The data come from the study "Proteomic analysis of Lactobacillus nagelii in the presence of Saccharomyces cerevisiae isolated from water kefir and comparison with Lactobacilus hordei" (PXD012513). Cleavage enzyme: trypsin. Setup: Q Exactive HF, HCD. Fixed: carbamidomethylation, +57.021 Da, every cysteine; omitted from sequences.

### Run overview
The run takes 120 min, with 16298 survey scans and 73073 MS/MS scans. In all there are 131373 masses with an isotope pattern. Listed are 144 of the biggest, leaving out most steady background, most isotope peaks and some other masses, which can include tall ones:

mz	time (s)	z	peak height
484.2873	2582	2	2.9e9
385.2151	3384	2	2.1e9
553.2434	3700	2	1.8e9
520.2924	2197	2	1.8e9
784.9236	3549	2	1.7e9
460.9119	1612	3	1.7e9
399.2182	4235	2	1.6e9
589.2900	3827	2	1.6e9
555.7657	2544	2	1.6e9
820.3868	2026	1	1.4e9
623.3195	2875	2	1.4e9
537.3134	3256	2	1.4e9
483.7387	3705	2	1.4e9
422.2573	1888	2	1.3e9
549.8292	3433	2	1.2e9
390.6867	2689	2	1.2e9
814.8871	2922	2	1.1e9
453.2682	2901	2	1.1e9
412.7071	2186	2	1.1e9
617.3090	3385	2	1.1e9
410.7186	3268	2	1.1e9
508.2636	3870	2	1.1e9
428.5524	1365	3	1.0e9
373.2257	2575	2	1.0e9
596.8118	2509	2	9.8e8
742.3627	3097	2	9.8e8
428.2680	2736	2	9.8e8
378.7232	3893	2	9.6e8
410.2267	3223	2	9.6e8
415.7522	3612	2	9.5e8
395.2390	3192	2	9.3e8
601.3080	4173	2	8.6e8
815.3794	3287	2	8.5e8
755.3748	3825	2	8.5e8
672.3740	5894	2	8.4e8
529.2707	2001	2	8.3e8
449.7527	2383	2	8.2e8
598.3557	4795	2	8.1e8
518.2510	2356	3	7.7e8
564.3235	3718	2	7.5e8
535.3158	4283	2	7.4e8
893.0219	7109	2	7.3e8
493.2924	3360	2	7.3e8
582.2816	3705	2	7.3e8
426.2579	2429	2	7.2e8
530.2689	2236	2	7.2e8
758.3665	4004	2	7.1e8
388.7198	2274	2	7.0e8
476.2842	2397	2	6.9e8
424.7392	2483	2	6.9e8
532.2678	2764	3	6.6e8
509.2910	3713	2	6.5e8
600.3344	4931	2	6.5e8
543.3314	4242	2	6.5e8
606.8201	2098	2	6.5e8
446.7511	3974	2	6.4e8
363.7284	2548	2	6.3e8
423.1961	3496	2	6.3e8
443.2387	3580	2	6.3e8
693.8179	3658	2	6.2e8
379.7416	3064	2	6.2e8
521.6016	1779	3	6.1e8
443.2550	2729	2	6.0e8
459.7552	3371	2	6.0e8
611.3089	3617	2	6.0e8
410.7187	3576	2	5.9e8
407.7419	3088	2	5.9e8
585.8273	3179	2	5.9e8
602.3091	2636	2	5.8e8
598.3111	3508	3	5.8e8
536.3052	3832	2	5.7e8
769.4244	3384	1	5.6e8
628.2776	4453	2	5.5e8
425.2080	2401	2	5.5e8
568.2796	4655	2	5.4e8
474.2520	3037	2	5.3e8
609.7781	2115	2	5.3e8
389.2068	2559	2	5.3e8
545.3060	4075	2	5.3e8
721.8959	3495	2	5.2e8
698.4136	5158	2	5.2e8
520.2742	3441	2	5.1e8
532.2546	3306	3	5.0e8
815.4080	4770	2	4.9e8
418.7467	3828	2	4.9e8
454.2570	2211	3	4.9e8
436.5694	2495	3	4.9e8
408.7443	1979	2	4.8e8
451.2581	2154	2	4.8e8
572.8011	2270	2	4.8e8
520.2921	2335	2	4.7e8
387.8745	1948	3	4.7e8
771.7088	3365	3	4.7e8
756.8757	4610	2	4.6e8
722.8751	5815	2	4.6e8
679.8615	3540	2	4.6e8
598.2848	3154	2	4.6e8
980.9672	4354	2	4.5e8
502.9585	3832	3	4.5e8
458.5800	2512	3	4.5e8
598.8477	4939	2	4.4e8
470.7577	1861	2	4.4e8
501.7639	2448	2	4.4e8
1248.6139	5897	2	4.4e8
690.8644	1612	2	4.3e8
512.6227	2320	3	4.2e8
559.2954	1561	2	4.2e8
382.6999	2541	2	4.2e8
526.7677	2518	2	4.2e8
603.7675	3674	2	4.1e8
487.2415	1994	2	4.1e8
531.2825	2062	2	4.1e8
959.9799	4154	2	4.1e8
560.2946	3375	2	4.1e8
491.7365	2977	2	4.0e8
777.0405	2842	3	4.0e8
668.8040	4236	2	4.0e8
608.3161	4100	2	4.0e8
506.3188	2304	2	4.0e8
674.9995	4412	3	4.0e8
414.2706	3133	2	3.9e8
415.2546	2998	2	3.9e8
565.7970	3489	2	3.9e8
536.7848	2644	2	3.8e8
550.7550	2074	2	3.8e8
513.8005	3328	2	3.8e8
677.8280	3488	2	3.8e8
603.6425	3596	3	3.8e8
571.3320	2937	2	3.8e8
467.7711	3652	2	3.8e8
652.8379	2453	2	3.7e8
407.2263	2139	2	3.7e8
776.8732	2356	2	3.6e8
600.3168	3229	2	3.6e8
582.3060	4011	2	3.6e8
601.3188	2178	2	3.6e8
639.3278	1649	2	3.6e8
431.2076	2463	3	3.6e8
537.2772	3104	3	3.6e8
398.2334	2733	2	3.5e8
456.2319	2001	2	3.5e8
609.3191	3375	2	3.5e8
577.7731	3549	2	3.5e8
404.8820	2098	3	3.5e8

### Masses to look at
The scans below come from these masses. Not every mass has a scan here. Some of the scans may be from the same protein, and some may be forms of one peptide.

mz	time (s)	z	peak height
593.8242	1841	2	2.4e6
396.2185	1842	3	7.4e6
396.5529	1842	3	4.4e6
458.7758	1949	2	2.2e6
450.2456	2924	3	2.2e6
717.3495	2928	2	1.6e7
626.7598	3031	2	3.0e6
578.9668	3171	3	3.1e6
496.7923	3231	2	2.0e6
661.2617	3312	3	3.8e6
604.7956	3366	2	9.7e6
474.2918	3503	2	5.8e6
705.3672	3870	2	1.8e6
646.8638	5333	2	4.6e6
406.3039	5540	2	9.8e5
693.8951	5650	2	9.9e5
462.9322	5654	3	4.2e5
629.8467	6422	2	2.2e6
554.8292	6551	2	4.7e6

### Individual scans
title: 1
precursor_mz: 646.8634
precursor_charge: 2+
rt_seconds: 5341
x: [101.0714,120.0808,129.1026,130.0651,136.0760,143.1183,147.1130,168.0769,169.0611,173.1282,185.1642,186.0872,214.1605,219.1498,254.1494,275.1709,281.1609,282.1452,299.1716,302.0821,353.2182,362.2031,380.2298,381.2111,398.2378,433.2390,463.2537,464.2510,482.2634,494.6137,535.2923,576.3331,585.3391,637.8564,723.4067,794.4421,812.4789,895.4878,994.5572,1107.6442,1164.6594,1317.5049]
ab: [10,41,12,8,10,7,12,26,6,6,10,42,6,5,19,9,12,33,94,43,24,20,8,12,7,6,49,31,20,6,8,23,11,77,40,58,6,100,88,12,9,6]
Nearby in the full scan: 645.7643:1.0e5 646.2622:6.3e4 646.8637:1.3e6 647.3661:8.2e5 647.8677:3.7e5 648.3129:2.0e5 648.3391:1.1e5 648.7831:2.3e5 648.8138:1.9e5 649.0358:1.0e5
Peak labels: {"a1": 101.07, "imm F": 120.08, "y1-18": 129.10, "y1": 147.11, "b2-18": 168.08, "b2-17": 169.06, "b2": 186.09, "y2": 275.17, "b3-18": 281.16, "b3-17": 282.15, "b3": 299.17, "y3": 362.20, "b4-18": 380.23, "b4-17": 381.21, "b4": 398.24, "y4": 463.25, "b5-17": 482.26, "y5": 576.33, "parent-18^2": 637.86, "y6": 723.41, "y7": 794.44, "y8": 895.49, "y9": 994.56, "y10": 1107.64, "y11": 1164.66}
Putative peptide: QGIVTAFLTSQK
ID confidence: 0.99
Alternatives: nothing close
From: Lipid II isoglutaminyl synthase (glutamine-hydrolyzing) subunit MurT (murT, A0A3S6QPL6, Liquorilactobacillus hordei)

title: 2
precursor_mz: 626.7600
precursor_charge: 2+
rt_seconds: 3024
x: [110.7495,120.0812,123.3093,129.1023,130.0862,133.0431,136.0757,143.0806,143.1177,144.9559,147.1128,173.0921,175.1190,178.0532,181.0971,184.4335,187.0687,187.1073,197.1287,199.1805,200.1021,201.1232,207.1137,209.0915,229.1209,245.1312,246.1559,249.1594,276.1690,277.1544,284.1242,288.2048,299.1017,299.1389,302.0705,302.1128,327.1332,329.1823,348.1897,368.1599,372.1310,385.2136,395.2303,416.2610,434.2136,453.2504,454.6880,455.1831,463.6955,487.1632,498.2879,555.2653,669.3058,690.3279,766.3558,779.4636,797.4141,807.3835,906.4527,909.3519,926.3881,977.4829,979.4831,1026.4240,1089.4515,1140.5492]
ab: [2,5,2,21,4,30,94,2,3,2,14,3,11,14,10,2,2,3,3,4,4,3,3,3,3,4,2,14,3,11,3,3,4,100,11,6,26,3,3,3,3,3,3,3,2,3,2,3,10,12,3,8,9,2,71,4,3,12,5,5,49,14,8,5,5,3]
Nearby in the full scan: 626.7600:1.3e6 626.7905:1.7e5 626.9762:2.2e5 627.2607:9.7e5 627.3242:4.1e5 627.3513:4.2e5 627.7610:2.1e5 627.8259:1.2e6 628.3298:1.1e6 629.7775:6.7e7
Peak labels: {"imm F": 120.08, "y1-18": 129.10, "y1-17": 130.09, "imm C(cam)": 133.04, "imm Y": 136.08, "y1": 147.11, "y2-18": 276.17, "y2-17": 277.15, "a2": 299.14, "b2": 327.13, "internal-CPN": 372.13, "y3": 395.23, "y7-18^2": 454.69, "y7-17^2": 455.18, "y7^2": 463.70, "b3": 487.16, "y4": 555.27, "y5": 669.31, "y6": 766.36, "y7-17": 909.35, "y7": 926.39, "y8": 1089.45}
Putative peptide: YYCPNCTFK
ID confidence: 0.99
Alternatives: nothing close
From: Lipid II isoglutaminyl synthase (glutamine-hydrolyzing) subunit MurT (murT, A0A3S6QPL6, Liquorilactobacillus hordei)
Further peaks fit a co-eluting peptide: IYAVDSTETVR [z=2] - y1 175.12, b3 348.19, y7 807.38, y8 906.45, y10 1140.55

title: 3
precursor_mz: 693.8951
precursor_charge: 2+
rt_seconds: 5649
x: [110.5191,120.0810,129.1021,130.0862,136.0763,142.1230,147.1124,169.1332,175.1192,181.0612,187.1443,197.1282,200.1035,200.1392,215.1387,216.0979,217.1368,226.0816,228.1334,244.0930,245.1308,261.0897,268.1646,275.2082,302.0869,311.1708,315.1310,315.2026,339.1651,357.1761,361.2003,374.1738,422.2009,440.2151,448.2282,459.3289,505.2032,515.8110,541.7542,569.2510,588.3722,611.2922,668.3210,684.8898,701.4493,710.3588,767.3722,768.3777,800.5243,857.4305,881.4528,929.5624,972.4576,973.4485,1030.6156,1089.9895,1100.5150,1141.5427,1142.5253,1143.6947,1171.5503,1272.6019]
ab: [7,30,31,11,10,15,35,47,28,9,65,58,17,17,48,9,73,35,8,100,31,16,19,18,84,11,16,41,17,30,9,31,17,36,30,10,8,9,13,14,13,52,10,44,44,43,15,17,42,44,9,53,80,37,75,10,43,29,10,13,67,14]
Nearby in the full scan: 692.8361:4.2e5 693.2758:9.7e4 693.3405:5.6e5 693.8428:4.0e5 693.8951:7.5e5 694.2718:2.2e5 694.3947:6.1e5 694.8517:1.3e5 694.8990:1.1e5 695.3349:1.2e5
Peak labels: {"y1-18": 129.10, "y1-17": 130.09, "y1": 147.11, "a2": 216.10, "b2-18": 226.08, "b2": 244.09, "y2": 275.21, "b3-18": 339.17, "b3": 357.18, "b4-18": 440.22, "y4": 459.33, "y9^2": 515.81, "b5-18": 569.25, "y5": 588.37, "b6-18": 668.32, "parent-18^2": 684.89, "y6": 701.45, "y7": 800.52, "y8": 929.56, "y9": 1030.62, "y10": 1143.69}
Putative peptide: ENLTEVLEALKK
ID confidence: 0.99
Alternatives: nothing close
From: Lipid II isoglutaminyl synthase (glutamine-hydrolyzing) subunit MurT (murT, A0A3S6QPL6, Liquorilactobacillus hordei)
Further peaks fit a co-eluting peptide: ITAQDFVYSWR [z=2] - y1 175.12, b2 215.14, y2 361.20, y3 448.23, y4 611.29, y5 710.36, y6 857.43, y7 972.46, y8 1100.52, y9 1171.55, y10 1272.60

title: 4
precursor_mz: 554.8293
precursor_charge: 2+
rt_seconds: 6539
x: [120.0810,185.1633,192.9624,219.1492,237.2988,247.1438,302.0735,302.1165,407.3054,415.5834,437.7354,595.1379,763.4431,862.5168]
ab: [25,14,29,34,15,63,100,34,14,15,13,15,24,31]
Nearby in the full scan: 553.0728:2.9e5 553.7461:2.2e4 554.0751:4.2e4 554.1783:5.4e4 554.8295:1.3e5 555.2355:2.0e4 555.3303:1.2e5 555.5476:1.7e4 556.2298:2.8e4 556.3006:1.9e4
Peak labels: {"imm F": 120.08, "a2": 219.15, "b2": 247.14, "y6": 763.44, "y7": 862.52}
Putative peptide: VFVLTNIFR
ID confidence: 0.90
Alternatives: nothing close
From: Lipid II isoglutaminyl synthase (glutamine-hydrolyzing) subunit MurT (murT, A0A3S6QPL6, Liquorilactobacillus hordei)

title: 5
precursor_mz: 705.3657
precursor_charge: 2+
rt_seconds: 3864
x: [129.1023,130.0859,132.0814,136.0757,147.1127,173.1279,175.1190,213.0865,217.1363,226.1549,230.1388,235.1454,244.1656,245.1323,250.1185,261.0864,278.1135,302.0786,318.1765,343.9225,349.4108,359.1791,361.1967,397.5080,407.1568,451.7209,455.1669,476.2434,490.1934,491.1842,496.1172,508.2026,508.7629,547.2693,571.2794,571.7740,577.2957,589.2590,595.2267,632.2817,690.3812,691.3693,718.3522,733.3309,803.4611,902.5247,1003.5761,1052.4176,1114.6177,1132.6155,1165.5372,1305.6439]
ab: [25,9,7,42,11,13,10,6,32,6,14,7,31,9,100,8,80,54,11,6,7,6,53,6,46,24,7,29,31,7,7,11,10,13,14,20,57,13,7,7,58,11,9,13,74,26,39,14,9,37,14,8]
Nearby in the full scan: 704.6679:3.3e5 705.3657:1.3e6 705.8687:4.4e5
Peak labels: {"y1-18": 129.10, "y1-17": 130.09, "imm Y": 136.08, "y1": 147.11, "a2": 250.12, "b2-17": 261.09, "b2": 278.11, "y3": 318.18, "b3": 407.16, "y5": 476.24, "b4-18": 490.19, "b4-17": 491.18, "b4": 508.20, "y6": 577.30, "b5-18": 589.26, "y7": 690.38, "y8": 803.46, "y9": 902.52, "y10": 1003.58, "y11-18": 1114.62, "y11": 1132.62}
Putative peptide: NYETVIITGTNGK
ID confidence: 0.80
Alternatives: NYETVLITGTNGK (confidence 0.20)
Leucine and isoleucine cannot be told apart here.
From: Lipid II isoglutaminyl synthase (glutamine-hydrolyzing) subunit MurT (murT, A0A3S6QPL6, Liquorilactobacillus hordei)

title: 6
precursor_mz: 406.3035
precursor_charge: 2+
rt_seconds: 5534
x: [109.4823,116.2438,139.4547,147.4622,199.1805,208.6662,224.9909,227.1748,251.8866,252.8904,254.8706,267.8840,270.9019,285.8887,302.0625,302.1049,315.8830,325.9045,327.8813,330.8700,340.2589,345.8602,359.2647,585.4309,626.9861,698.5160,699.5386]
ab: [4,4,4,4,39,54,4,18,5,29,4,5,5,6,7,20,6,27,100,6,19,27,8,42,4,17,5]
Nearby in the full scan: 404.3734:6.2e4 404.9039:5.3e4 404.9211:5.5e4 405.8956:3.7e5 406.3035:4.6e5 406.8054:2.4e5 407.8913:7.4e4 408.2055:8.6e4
Peak labels: {"a2": 199.18, "b2": 227.17, "b3": 340.26, "y3": 359.26, "y5": 585.43, "y6": 698.52}
Putative peptide: IILILVK
ID confidence: 0.75
Alternatives: LIILLVK (confidence 0.15)
Leucine and isoleucine cannot be told apart here.
From: Lipid II isoglutaminyl synthase (glutamine-hydrolyzing) subunit MurT (murT, A0A3S6QPL6, Liquorilactobacillus hordei)

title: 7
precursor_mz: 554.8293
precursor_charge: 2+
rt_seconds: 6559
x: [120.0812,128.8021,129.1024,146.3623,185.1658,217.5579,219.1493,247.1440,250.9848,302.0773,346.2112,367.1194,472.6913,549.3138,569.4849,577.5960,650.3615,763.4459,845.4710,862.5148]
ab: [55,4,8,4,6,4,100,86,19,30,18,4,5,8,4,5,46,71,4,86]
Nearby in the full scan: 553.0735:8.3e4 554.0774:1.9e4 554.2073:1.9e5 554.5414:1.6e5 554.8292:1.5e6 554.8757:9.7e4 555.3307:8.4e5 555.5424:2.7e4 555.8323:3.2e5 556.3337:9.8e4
Same precursor as scan 4 and at about the same time. Shared peaks include that scan's b2, y6 and y7.
Peak labels: {"imm F": 120.08, "a2": 219.15, "b2": 247.14, "b3": 346.21, "y4": 549.31, "y5": 650.36, "y6": 763.45, "y7": 862.51}
Putative peptide: VFVLTNIFR
ID confidence: 0.99
Alternatives: nothing close
From: Lipid II isoglutaminyl synthase (glutamine-hydrolyzing) subunit MurT (murT, A0A3S6QPL6, Liquorilactobacillus hordei)

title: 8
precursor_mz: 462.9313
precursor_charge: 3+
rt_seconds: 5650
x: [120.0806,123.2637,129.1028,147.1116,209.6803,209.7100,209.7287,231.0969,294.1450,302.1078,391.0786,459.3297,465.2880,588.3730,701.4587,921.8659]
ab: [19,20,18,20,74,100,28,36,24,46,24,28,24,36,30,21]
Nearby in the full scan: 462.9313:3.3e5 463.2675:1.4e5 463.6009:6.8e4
Same neutral mass as scan 3, at another charge and at about the same time. Shared peaks include scan 3's y1, y4, y5 and y6.
Peak labels: {"y1-18": 129.10, "y1": 147.11, "y4": 459.33, "y8^2": 465.29, "y5": 588.37, "y6": 701.46}
Putative peptide: ENLTEVLEALKK
ID confidence: 0.90
Alternatives: nothing close
From: Lipid II isoglutaminyl synthase (glutamine-hydrolyzing) subunit MurT (murT, A0A3S6QPL6, Liquorilactobacillus hordei)

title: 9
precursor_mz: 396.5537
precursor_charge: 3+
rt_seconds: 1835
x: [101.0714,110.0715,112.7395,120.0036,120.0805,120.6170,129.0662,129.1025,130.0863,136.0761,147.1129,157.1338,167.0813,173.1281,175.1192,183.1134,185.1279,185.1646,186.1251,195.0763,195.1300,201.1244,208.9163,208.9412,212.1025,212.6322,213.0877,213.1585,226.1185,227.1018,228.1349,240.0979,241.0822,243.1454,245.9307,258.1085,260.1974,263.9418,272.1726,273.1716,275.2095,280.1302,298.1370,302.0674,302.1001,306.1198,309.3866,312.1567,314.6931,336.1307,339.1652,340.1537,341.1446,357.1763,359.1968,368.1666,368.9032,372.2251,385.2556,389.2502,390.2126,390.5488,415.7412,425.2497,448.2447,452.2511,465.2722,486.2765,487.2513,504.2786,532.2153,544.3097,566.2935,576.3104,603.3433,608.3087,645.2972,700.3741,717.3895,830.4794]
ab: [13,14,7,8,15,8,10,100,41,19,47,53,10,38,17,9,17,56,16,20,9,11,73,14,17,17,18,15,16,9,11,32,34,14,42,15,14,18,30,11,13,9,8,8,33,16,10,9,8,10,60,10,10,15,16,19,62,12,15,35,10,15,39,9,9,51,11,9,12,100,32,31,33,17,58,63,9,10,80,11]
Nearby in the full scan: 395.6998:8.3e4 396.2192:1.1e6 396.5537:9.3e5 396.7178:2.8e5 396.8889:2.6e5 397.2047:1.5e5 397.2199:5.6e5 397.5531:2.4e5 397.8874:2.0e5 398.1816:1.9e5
Peak labels: {"a1": 101.07, "y1-18": 129.10, "y1-17": 130.09, "y1": 147.11, "internal-VI-28": 185.16, "y3^2": 195.13, "internal-VI": 213.16, "internal-IN": 228.13, "b2-18": 240.10, "b2-17": 241.08, "internal-NK": 243.15, "b2": 258.11, "y2": 275.21, "b3-18": 339.17, "b3-17": 340.15, "b3": 357.18, "y6^2": 359.20, "y3-17": 372.23, "y3": 389.25, "parent-18^3": 390.21, "parent-17^3": 390.55, "y7^2": 415.74, "b4-18": 452.25, "y8^2": 465.27, "y4-17": 487.25, "y4": 504.28, "b5-18": 566.29, "y5": 603.34, "y6": 717.39, "y7": 830.48}
Putative peptide: QEVINVDNKK isolated at M+1
ID confidence: 0.99
Alternatives: nothing close
From: Lipid II isoglutaminyl synthase (glutamine-hydrolyzing) subunit MurT (murT, A0A3S6QPL6, Liquorilactobacillus hordei)

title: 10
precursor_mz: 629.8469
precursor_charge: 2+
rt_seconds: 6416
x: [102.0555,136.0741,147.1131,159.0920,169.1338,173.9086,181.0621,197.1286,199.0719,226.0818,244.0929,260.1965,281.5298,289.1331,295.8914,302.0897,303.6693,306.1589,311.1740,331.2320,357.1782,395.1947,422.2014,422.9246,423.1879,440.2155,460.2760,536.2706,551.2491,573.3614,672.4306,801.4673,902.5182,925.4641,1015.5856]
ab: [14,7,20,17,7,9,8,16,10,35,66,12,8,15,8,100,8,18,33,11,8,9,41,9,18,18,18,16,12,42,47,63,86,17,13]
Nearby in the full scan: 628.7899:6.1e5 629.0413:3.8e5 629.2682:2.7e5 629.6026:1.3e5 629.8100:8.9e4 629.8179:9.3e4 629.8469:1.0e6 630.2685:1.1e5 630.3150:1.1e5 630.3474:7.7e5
Compared with scan 8, the neutral mass is about 128.09 Da lighter. The peaks in common include scan 8's y1. Shifted by that mass: that scan's y4 to 331.23 (y3 here), y5 to 460.28 (y4 here), y6 to 573.36 (y5 here).
Peak labels: {"a1": 102.06, "y1": 147.11, "b2-18": 226.08, "b2": 244.09, "y2": 260.20, "y3": 331.23, "b3": 357.18, "b4-18": 440.22, "y4": 460.28, "y5": 573.36, "y6": 672.43, "y7": 801.47, "y8": 902.52, "y9": 1015.59}
Putative peptide: ENLTEVLEALK
ID confidence: 0.99
Alternatives: nothing close
From: Lipid II isoglutaminyl synthase (glutamine-hydrolyzing) subunit MurT (murT, A0A3S6QPL6, Liquorilactobacillus hordei)

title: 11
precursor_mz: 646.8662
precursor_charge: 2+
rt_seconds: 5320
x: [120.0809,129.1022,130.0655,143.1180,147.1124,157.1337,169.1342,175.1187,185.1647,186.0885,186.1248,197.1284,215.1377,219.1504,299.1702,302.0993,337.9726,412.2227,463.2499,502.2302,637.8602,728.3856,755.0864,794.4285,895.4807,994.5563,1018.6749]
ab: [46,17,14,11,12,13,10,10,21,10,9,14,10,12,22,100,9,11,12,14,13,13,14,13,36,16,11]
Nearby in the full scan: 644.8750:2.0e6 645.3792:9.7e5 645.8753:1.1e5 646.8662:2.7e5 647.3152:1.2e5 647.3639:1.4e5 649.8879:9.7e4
The same precursor as scan 1 and at about the same time. Recurring here: that scan's b2, b3, y1, y4, y7, y8 and y9.
Peak labels: {"imm F": 120.08, "y1-18": 129.10, "y1": 147.11, "b2": 186.09, "b3": 299.17, "y4": 463.25, "parent-18^2": 637.86, "y7": 794.43, "y8": 895.48, "y9": 994.56}
Putative peptide: QGIVTAFLTSQK
ID confidence: 0.99
Alternatives: nothing close
From: Lipid II isoglutaminyl synthase (glutamine-hydrolyzing) subunit MurT (murT, A0A3S6QPL6, Liquorilactobacillus hordei)

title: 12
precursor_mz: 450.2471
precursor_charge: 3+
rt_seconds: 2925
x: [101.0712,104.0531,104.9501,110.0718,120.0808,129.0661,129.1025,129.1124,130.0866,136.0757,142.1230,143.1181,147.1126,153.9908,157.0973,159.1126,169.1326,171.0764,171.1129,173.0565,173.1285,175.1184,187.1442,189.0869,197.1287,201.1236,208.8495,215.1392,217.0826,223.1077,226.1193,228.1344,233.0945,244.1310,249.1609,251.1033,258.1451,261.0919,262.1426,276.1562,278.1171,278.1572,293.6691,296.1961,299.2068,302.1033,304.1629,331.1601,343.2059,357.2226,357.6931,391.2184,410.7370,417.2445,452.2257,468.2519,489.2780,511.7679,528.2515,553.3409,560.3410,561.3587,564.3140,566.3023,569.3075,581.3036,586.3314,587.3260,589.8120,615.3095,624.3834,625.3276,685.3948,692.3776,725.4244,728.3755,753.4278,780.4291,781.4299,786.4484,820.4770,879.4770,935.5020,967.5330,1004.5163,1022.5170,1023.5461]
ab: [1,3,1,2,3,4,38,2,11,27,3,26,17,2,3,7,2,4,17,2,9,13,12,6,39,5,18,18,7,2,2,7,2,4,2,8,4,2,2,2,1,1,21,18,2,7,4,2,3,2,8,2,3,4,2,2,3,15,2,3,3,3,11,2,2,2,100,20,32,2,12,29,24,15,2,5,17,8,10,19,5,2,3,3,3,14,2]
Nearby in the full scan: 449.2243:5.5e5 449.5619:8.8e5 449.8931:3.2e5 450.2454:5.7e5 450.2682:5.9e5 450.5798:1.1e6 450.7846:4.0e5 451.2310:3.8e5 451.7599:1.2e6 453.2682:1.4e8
Peak labels: {"imm Q": 101.07, "imm F": 120.08, "imm R": 129.11, "a2": 143.12, "b2": 171.11, "y1": 175.12, "internal-GVS-18": 226.12, "b3": 228.13, "internal-GVS": 244.13, "y2": 304.16, "internal-SDK": 331.16, "y6^2": 410.74, "y3": 417.24, "y7^2": 468.25, "y8^2": 511.77, "y4": 564.31, "y10-17^2": 581.30, "y10^2": 589.81, "y11^2": 625.33, "y5": 692.38, "y6": 820.48, "y7": 935.50, "y8-18": 1004.52, "y8": 1022.52}
Putative peptide: VAGVSDKQFIER
ID confidence: 0.99
Alternatives: nothing close
From: Lipid II isoglutaminyl synthase (glutamine-hydrolyzing) subunit MurT (murT, A0A3S6QPL6, Liquorilactobacillus hordei)
Further peaks fit a co-eluting peptide: ITVPNTVR [z=2] - b2 215.14, y4 489.28, y5 586.33, y6 685.39, b7 725.42, y7 786.45

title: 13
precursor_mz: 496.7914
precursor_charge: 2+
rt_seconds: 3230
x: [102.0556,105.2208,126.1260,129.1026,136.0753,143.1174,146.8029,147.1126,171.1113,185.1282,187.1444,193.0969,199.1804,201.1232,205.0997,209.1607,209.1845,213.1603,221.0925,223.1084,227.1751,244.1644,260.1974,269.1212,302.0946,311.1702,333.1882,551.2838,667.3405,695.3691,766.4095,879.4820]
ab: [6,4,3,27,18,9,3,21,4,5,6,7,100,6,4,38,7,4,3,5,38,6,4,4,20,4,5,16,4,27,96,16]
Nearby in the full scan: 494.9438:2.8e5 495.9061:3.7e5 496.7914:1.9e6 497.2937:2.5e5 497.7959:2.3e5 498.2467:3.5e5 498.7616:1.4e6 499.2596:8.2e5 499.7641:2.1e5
Peak labels: {"y1-18": 129.10, "imm Y": 136.08, "y1": 147.11, "internal-LA": 185.13, "internal-GY-28": 193.10, "a2": 199.18, "b2-18": 209.16, "internal-GY": 221.09, "b2": 227.18, "y2": 260.20, "y6": 695.37, "y7": 766.41, "y8": 879.48}
Putative peptide: LLASQGYIK
ID confidence: 0.85
Alternatives: nothing close
From: Lipid II isoglutaminyl synthase (glutamine-hydrolyzing) subunit MurT (murT, A0A3S6QPL6, Liquorilactobacillus hordei)

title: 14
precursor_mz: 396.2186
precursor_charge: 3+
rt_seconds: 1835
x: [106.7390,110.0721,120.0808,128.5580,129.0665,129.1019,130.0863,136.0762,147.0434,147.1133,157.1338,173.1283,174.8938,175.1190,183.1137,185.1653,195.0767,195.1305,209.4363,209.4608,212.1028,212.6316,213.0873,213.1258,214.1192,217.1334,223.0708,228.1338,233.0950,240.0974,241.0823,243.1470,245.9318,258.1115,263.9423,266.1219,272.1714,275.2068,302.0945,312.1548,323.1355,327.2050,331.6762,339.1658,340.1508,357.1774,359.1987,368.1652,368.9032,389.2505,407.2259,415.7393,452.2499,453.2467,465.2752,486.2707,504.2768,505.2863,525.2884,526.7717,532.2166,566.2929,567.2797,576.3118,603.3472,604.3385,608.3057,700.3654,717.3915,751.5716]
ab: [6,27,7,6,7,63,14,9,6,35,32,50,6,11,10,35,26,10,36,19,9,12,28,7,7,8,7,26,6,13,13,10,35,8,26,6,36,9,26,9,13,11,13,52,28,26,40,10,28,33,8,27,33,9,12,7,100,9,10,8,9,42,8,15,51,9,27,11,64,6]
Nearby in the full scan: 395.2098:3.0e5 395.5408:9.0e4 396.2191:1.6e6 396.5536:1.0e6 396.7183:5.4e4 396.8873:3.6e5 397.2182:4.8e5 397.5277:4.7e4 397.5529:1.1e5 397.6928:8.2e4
Peak labels: {"y1-18": 129.10, "y1-17": 130.09, "y1": 147.11, "y3^2": 195.13, "internal-NV": 214.12, "internal-IN": 228.13, "b2-18": 240.10, "b2-17": 241.08, "internal-NK": 243.15, "b2": 258.11, "y2": 275.21, "internal-VIN": 327.21, "b3-18": 339.17, "b3-17": 340.15, "b3": 357.18, "y6^2": 359.20, "y3": 389.25, "y7-17^2": 407.23, "y7^2": 415.74, "b4-18": 452.25, "y8^2": 465.28, "y4-18": 486.27, "y4": 504.28, "b5-18": 566.29, "b5-17": 567.28, "y5": 603.35, "y6-17": 700.37, "y6": 717.39}
Putative peptide: QEVINVDNKK
ID confidence: 0.99
Alternatives: nothing close
From: Lipid II isoglutaminyl synthase (glutamine-hydrolyzing) subunit MurT (murT, A0A3S6QPL6, Liquorilactobacillus hordei)

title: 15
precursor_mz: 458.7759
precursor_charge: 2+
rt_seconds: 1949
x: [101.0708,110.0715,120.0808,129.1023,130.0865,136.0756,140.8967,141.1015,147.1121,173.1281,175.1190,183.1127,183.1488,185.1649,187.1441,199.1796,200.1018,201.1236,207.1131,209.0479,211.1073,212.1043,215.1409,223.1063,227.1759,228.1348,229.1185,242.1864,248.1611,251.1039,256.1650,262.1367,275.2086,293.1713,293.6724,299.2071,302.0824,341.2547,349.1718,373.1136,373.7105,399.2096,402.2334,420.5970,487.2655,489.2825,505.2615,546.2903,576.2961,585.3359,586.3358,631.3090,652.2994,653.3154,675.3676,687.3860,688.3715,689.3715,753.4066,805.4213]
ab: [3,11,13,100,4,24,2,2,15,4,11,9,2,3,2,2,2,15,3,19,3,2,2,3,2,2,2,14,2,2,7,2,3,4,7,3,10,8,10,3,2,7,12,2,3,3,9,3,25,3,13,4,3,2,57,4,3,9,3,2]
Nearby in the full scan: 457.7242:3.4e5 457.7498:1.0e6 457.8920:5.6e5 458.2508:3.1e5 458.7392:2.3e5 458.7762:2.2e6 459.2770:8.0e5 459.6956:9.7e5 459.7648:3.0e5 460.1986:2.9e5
Peak labels: {"y1-18": 129.10, "y1-17": 130.09, "y1": 147.11, "internal-VAG": 228.13, "b2": 242.19, "y2": 262.14, "internal-KVA": 299.21, "b3": 341.25, "y3": 349.17, "y8^2": 402.23, "y5": 505.26, "y6": 576.30, "y7": 675.37, "b8-17": 753.41}
Putative peptide: LKVAGVSDK
ID confidence: 0.99
Alternatives: nothing close
From: Lipid II isoglutaminyl synthase (glutamine-hydrolyzing) subunit MurT (murT, A0A3S6QPL6, Liquorilactobacillus hordei)

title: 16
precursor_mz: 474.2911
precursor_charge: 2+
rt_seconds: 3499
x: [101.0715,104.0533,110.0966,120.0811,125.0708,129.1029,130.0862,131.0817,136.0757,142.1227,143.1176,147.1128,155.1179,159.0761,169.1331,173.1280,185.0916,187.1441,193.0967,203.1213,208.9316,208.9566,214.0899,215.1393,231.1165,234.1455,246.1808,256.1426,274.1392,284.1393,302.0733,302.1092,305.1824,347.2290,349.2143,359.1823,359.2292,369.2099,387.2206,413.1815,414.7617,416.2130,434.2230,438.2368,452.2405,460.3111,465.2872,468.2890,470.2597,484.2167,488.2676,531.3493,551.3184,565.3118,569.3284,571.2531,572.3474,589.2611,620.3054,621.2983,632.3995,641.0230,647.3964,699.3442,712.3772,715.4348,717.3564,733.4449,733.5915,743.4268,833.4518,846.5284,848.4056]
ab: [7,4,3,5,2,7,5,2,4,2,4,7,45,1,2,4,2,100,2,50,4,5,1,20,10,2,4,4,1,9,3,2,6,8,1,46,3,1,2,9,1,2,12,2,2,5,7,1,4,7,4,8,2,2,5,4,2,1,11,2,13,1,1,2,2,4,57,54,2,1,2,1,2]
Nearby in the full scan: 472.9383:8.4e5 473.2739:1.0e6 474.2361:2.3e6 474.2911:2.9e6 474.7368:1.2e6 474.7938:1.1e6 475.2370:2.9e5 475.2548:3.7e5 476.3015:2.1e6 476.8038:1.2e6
Peak labels: {"y1-18": 129.10, "y1-17": 130.09, "y1": 147.11, "a2": 187.14, "b2": 215.14, "y2": 246.18, "internal-TTA": 274.14, "y3": 347.23, "internal-LTTA": 387.22, "y8-18^2": 414.76, "y4": 460.31, "parent-18^2": 465.29, "b5-18": 470.26, "b5": 488.27, "y5": 531.35, "y6": 632.40, "y7-18": 715.43, "y7": 733.44, "y8": 846.53}
Putative peptide: TLTTALTVK
ID confidence: 0.99
Alternatives: nothing close
From: Lipid II isoglutaminyl synthase (glutamine-hydrolyzing) subunit MurT (murT, A0A3S6QPL6, Liquorilactobacillus hordei)
Further peaks fit a co-eluting peptide: VMPWEASK [z=2] - b2 231.12, y2 234.15, y3 305.18, y4 434.22, y5 620.31, y6 717.36

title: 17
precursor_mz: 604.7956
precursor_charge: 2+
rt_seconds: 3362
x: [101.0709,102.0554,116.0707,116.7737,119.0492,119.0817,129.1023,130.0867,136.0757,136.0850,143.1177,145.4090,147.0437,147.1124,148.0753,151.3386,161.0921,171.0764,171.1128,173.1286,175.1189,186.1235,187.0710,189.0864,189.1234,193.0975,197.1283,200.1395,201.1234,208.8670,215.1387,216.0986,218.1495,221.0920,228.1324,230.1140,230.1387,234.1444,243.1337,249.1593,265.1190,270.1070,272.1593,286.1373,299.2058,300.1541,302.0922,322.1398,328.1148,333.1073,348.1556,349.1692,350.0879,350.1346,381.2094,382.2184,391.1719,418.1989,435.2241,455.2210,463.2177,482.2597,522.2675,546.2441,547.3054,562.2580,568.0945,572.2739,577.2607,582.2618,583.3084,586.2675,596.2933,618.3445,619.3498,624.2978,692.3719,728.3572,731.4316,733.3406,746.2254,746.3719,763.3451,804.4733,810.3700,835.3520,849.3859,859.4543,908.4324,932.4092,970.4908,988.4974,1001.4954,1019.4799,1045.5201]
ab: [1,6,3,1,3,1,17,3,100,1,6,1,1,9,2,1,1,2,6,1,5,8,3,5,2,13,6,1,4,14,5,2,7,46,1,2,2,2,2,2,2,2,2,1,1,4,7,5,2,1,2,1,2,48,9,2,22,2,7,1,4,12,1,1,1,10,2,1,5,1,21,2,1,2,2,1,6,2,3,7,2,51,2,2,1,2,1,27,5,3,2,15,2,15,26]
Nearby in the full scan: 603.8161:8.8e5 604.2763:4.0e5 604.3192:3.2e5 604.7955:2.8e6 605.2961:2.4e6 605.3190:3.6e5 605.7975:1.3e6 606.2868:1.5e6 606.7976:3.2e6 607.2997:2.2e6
Peak labels: {"imm E": 102.06, "y1-18": 129.10, "y1-17": 130.09, "imm Y": 136.08, "y1": 147.11, "internal-GE": 187.07, "a2": 193.10, "y2-18": 200.14, "y2-17": 201.12, "internal-EI-28": 215.14, "y2": 218.15, "b2": 221.09, "internal-EI": 243.13, "internal-YT": 265.12, "internal-GEI": 300.15, "a3": 322.14, "b3": 350.13, "y3": 381.21, "a4": 435.22, "b4": 463.22, "y4": 482.26, "y5": 583.31, "y6-18": 728.36, "y6": 746.37, "b7-18": 810.37, "y7": 859.45, "y8-18": 970.49, "y8": 988.50, "y9": 1045.52}
Putative peptide: YGEIYTTYAK
ID confidence: 0.99
Alternatives: nothing close
From: Lipid II isoglutaminyl synthase (glutamine-hydrolyzing) subunit MurT (murT, A0A3S6QPL6, Liquorilactobacillus hordei)

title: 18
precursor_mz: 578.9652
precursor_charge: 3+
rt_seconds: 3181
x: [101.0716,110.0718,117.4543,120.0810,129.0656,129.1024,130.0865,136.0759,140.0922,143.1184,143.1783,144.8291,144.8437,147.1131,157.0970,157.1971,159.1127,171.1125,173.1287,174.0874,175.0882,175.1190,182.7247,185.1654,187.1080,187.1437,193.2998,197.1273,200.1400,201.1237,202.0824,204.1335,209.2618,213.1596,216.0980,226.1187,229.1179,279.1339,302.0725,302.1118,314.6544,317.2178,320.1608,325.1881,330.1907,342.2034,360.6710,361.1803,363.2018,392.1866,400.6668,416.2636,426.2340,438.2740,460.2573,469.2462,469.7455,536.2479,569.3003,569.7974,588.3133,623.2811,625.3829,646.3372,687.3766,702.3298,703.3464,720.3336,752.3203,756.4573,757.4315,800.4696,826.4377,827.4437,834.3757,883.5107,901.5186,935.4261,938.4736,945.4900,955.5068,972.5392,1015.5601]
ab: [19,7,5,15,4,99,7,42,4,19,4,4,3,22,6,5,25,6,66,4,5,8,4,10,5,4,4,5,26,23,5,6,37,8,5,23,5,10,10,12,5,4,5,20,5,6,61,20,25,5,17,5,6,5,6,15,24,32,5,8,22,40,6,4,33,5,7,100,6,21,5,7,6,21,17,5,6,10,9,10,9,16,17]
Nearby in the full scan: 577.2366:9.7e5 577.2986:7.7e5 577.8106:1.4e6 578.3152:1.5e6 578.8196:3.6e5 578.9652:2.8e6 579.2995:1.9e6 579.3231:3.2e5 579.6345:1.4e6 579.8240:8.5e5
Peak labels: {"imm Q": 101.07, "y1-18": 129.10, "y1-17": 130.09, "imm Y": 136.08, "y1": 147.11, "b2": 200.14, "internal-PQV": 325.19, "y7^2": 360.67, "b3": 363.20, "internal-LTNP": 426.23, "internal-PQVL": 438.27, "b4": 460.26, "y5": 536.25, "b5": 588.31, "y6": 623.28, "b6": 687.38, "y7-18": 702.33, "y7": 720.33, "b7": 800.47, "y8": 834.38, "b8-18": 883.51, "b8": 901.52, "y9": 935.43, "b9": 1015.56}
Putative peptide: AKYPQVLTNPSGSNMK
ID confidence: 0.99
Alternatives: nothing close
From: Lipid II isoglutaminyl synthase (glutamine-hydrolyzing) subunit MurT (murT, A0A3S6QPL6, Liquorilactobacillus hordei)

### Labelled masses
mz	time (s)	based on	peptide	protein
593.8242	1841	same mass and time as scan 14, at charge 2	QEVINVDNKK	murT
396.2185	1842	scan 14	QEVINVDNKK	murT
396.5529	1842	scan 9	QEVINVDNKK isolated at M+1	murT
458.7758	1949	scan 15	LKVAGVSDK	murT
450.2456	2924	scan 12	VAGVSDKQFIER	murT
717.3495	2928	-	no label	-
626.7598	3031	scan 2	YYCPNCTFK	murT
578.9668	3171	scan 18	AKYPQVLTNPSGSNMK	murT
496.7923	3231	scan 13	LLASQGYIK	murT
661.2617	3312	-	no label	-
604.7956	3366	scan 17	YGEIYTTYAK	murT
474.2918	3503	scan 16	TLTTALTVK	murT
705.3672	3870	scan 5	NYETVIITGTNGK (I or L uncertain)	murT
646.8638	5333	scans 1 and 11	QGIVTAFLTSQK	murT
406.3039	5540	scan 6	IILILVK (I or L uncertain)	murT
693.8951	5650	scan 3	ENLTEVLEALKK	murT
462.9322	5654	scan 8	ENLTEVLEALKK	murT
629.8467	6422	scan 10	ENLTEVLEALK	murT
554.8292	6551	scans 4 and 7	VFVLTNIFR	murT

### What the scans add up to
- Scans 1, 2, 3, 4, 5, 6, 7, 8, 9, 10, 11, 12, 13, 14, 15, 16, 17 and 18: 14 peptides of Lipid II isoglutaminyl synthase (glutamine-hydrolyzing) subunit MurT (murT, A0A3S6QPL6, Liquorilactobacillus hordei). These scans cover residues 48-69, 73-100, 128-136, 142-151, 226-234, 307-323, 391-416 and 437-445 of its 449 residues.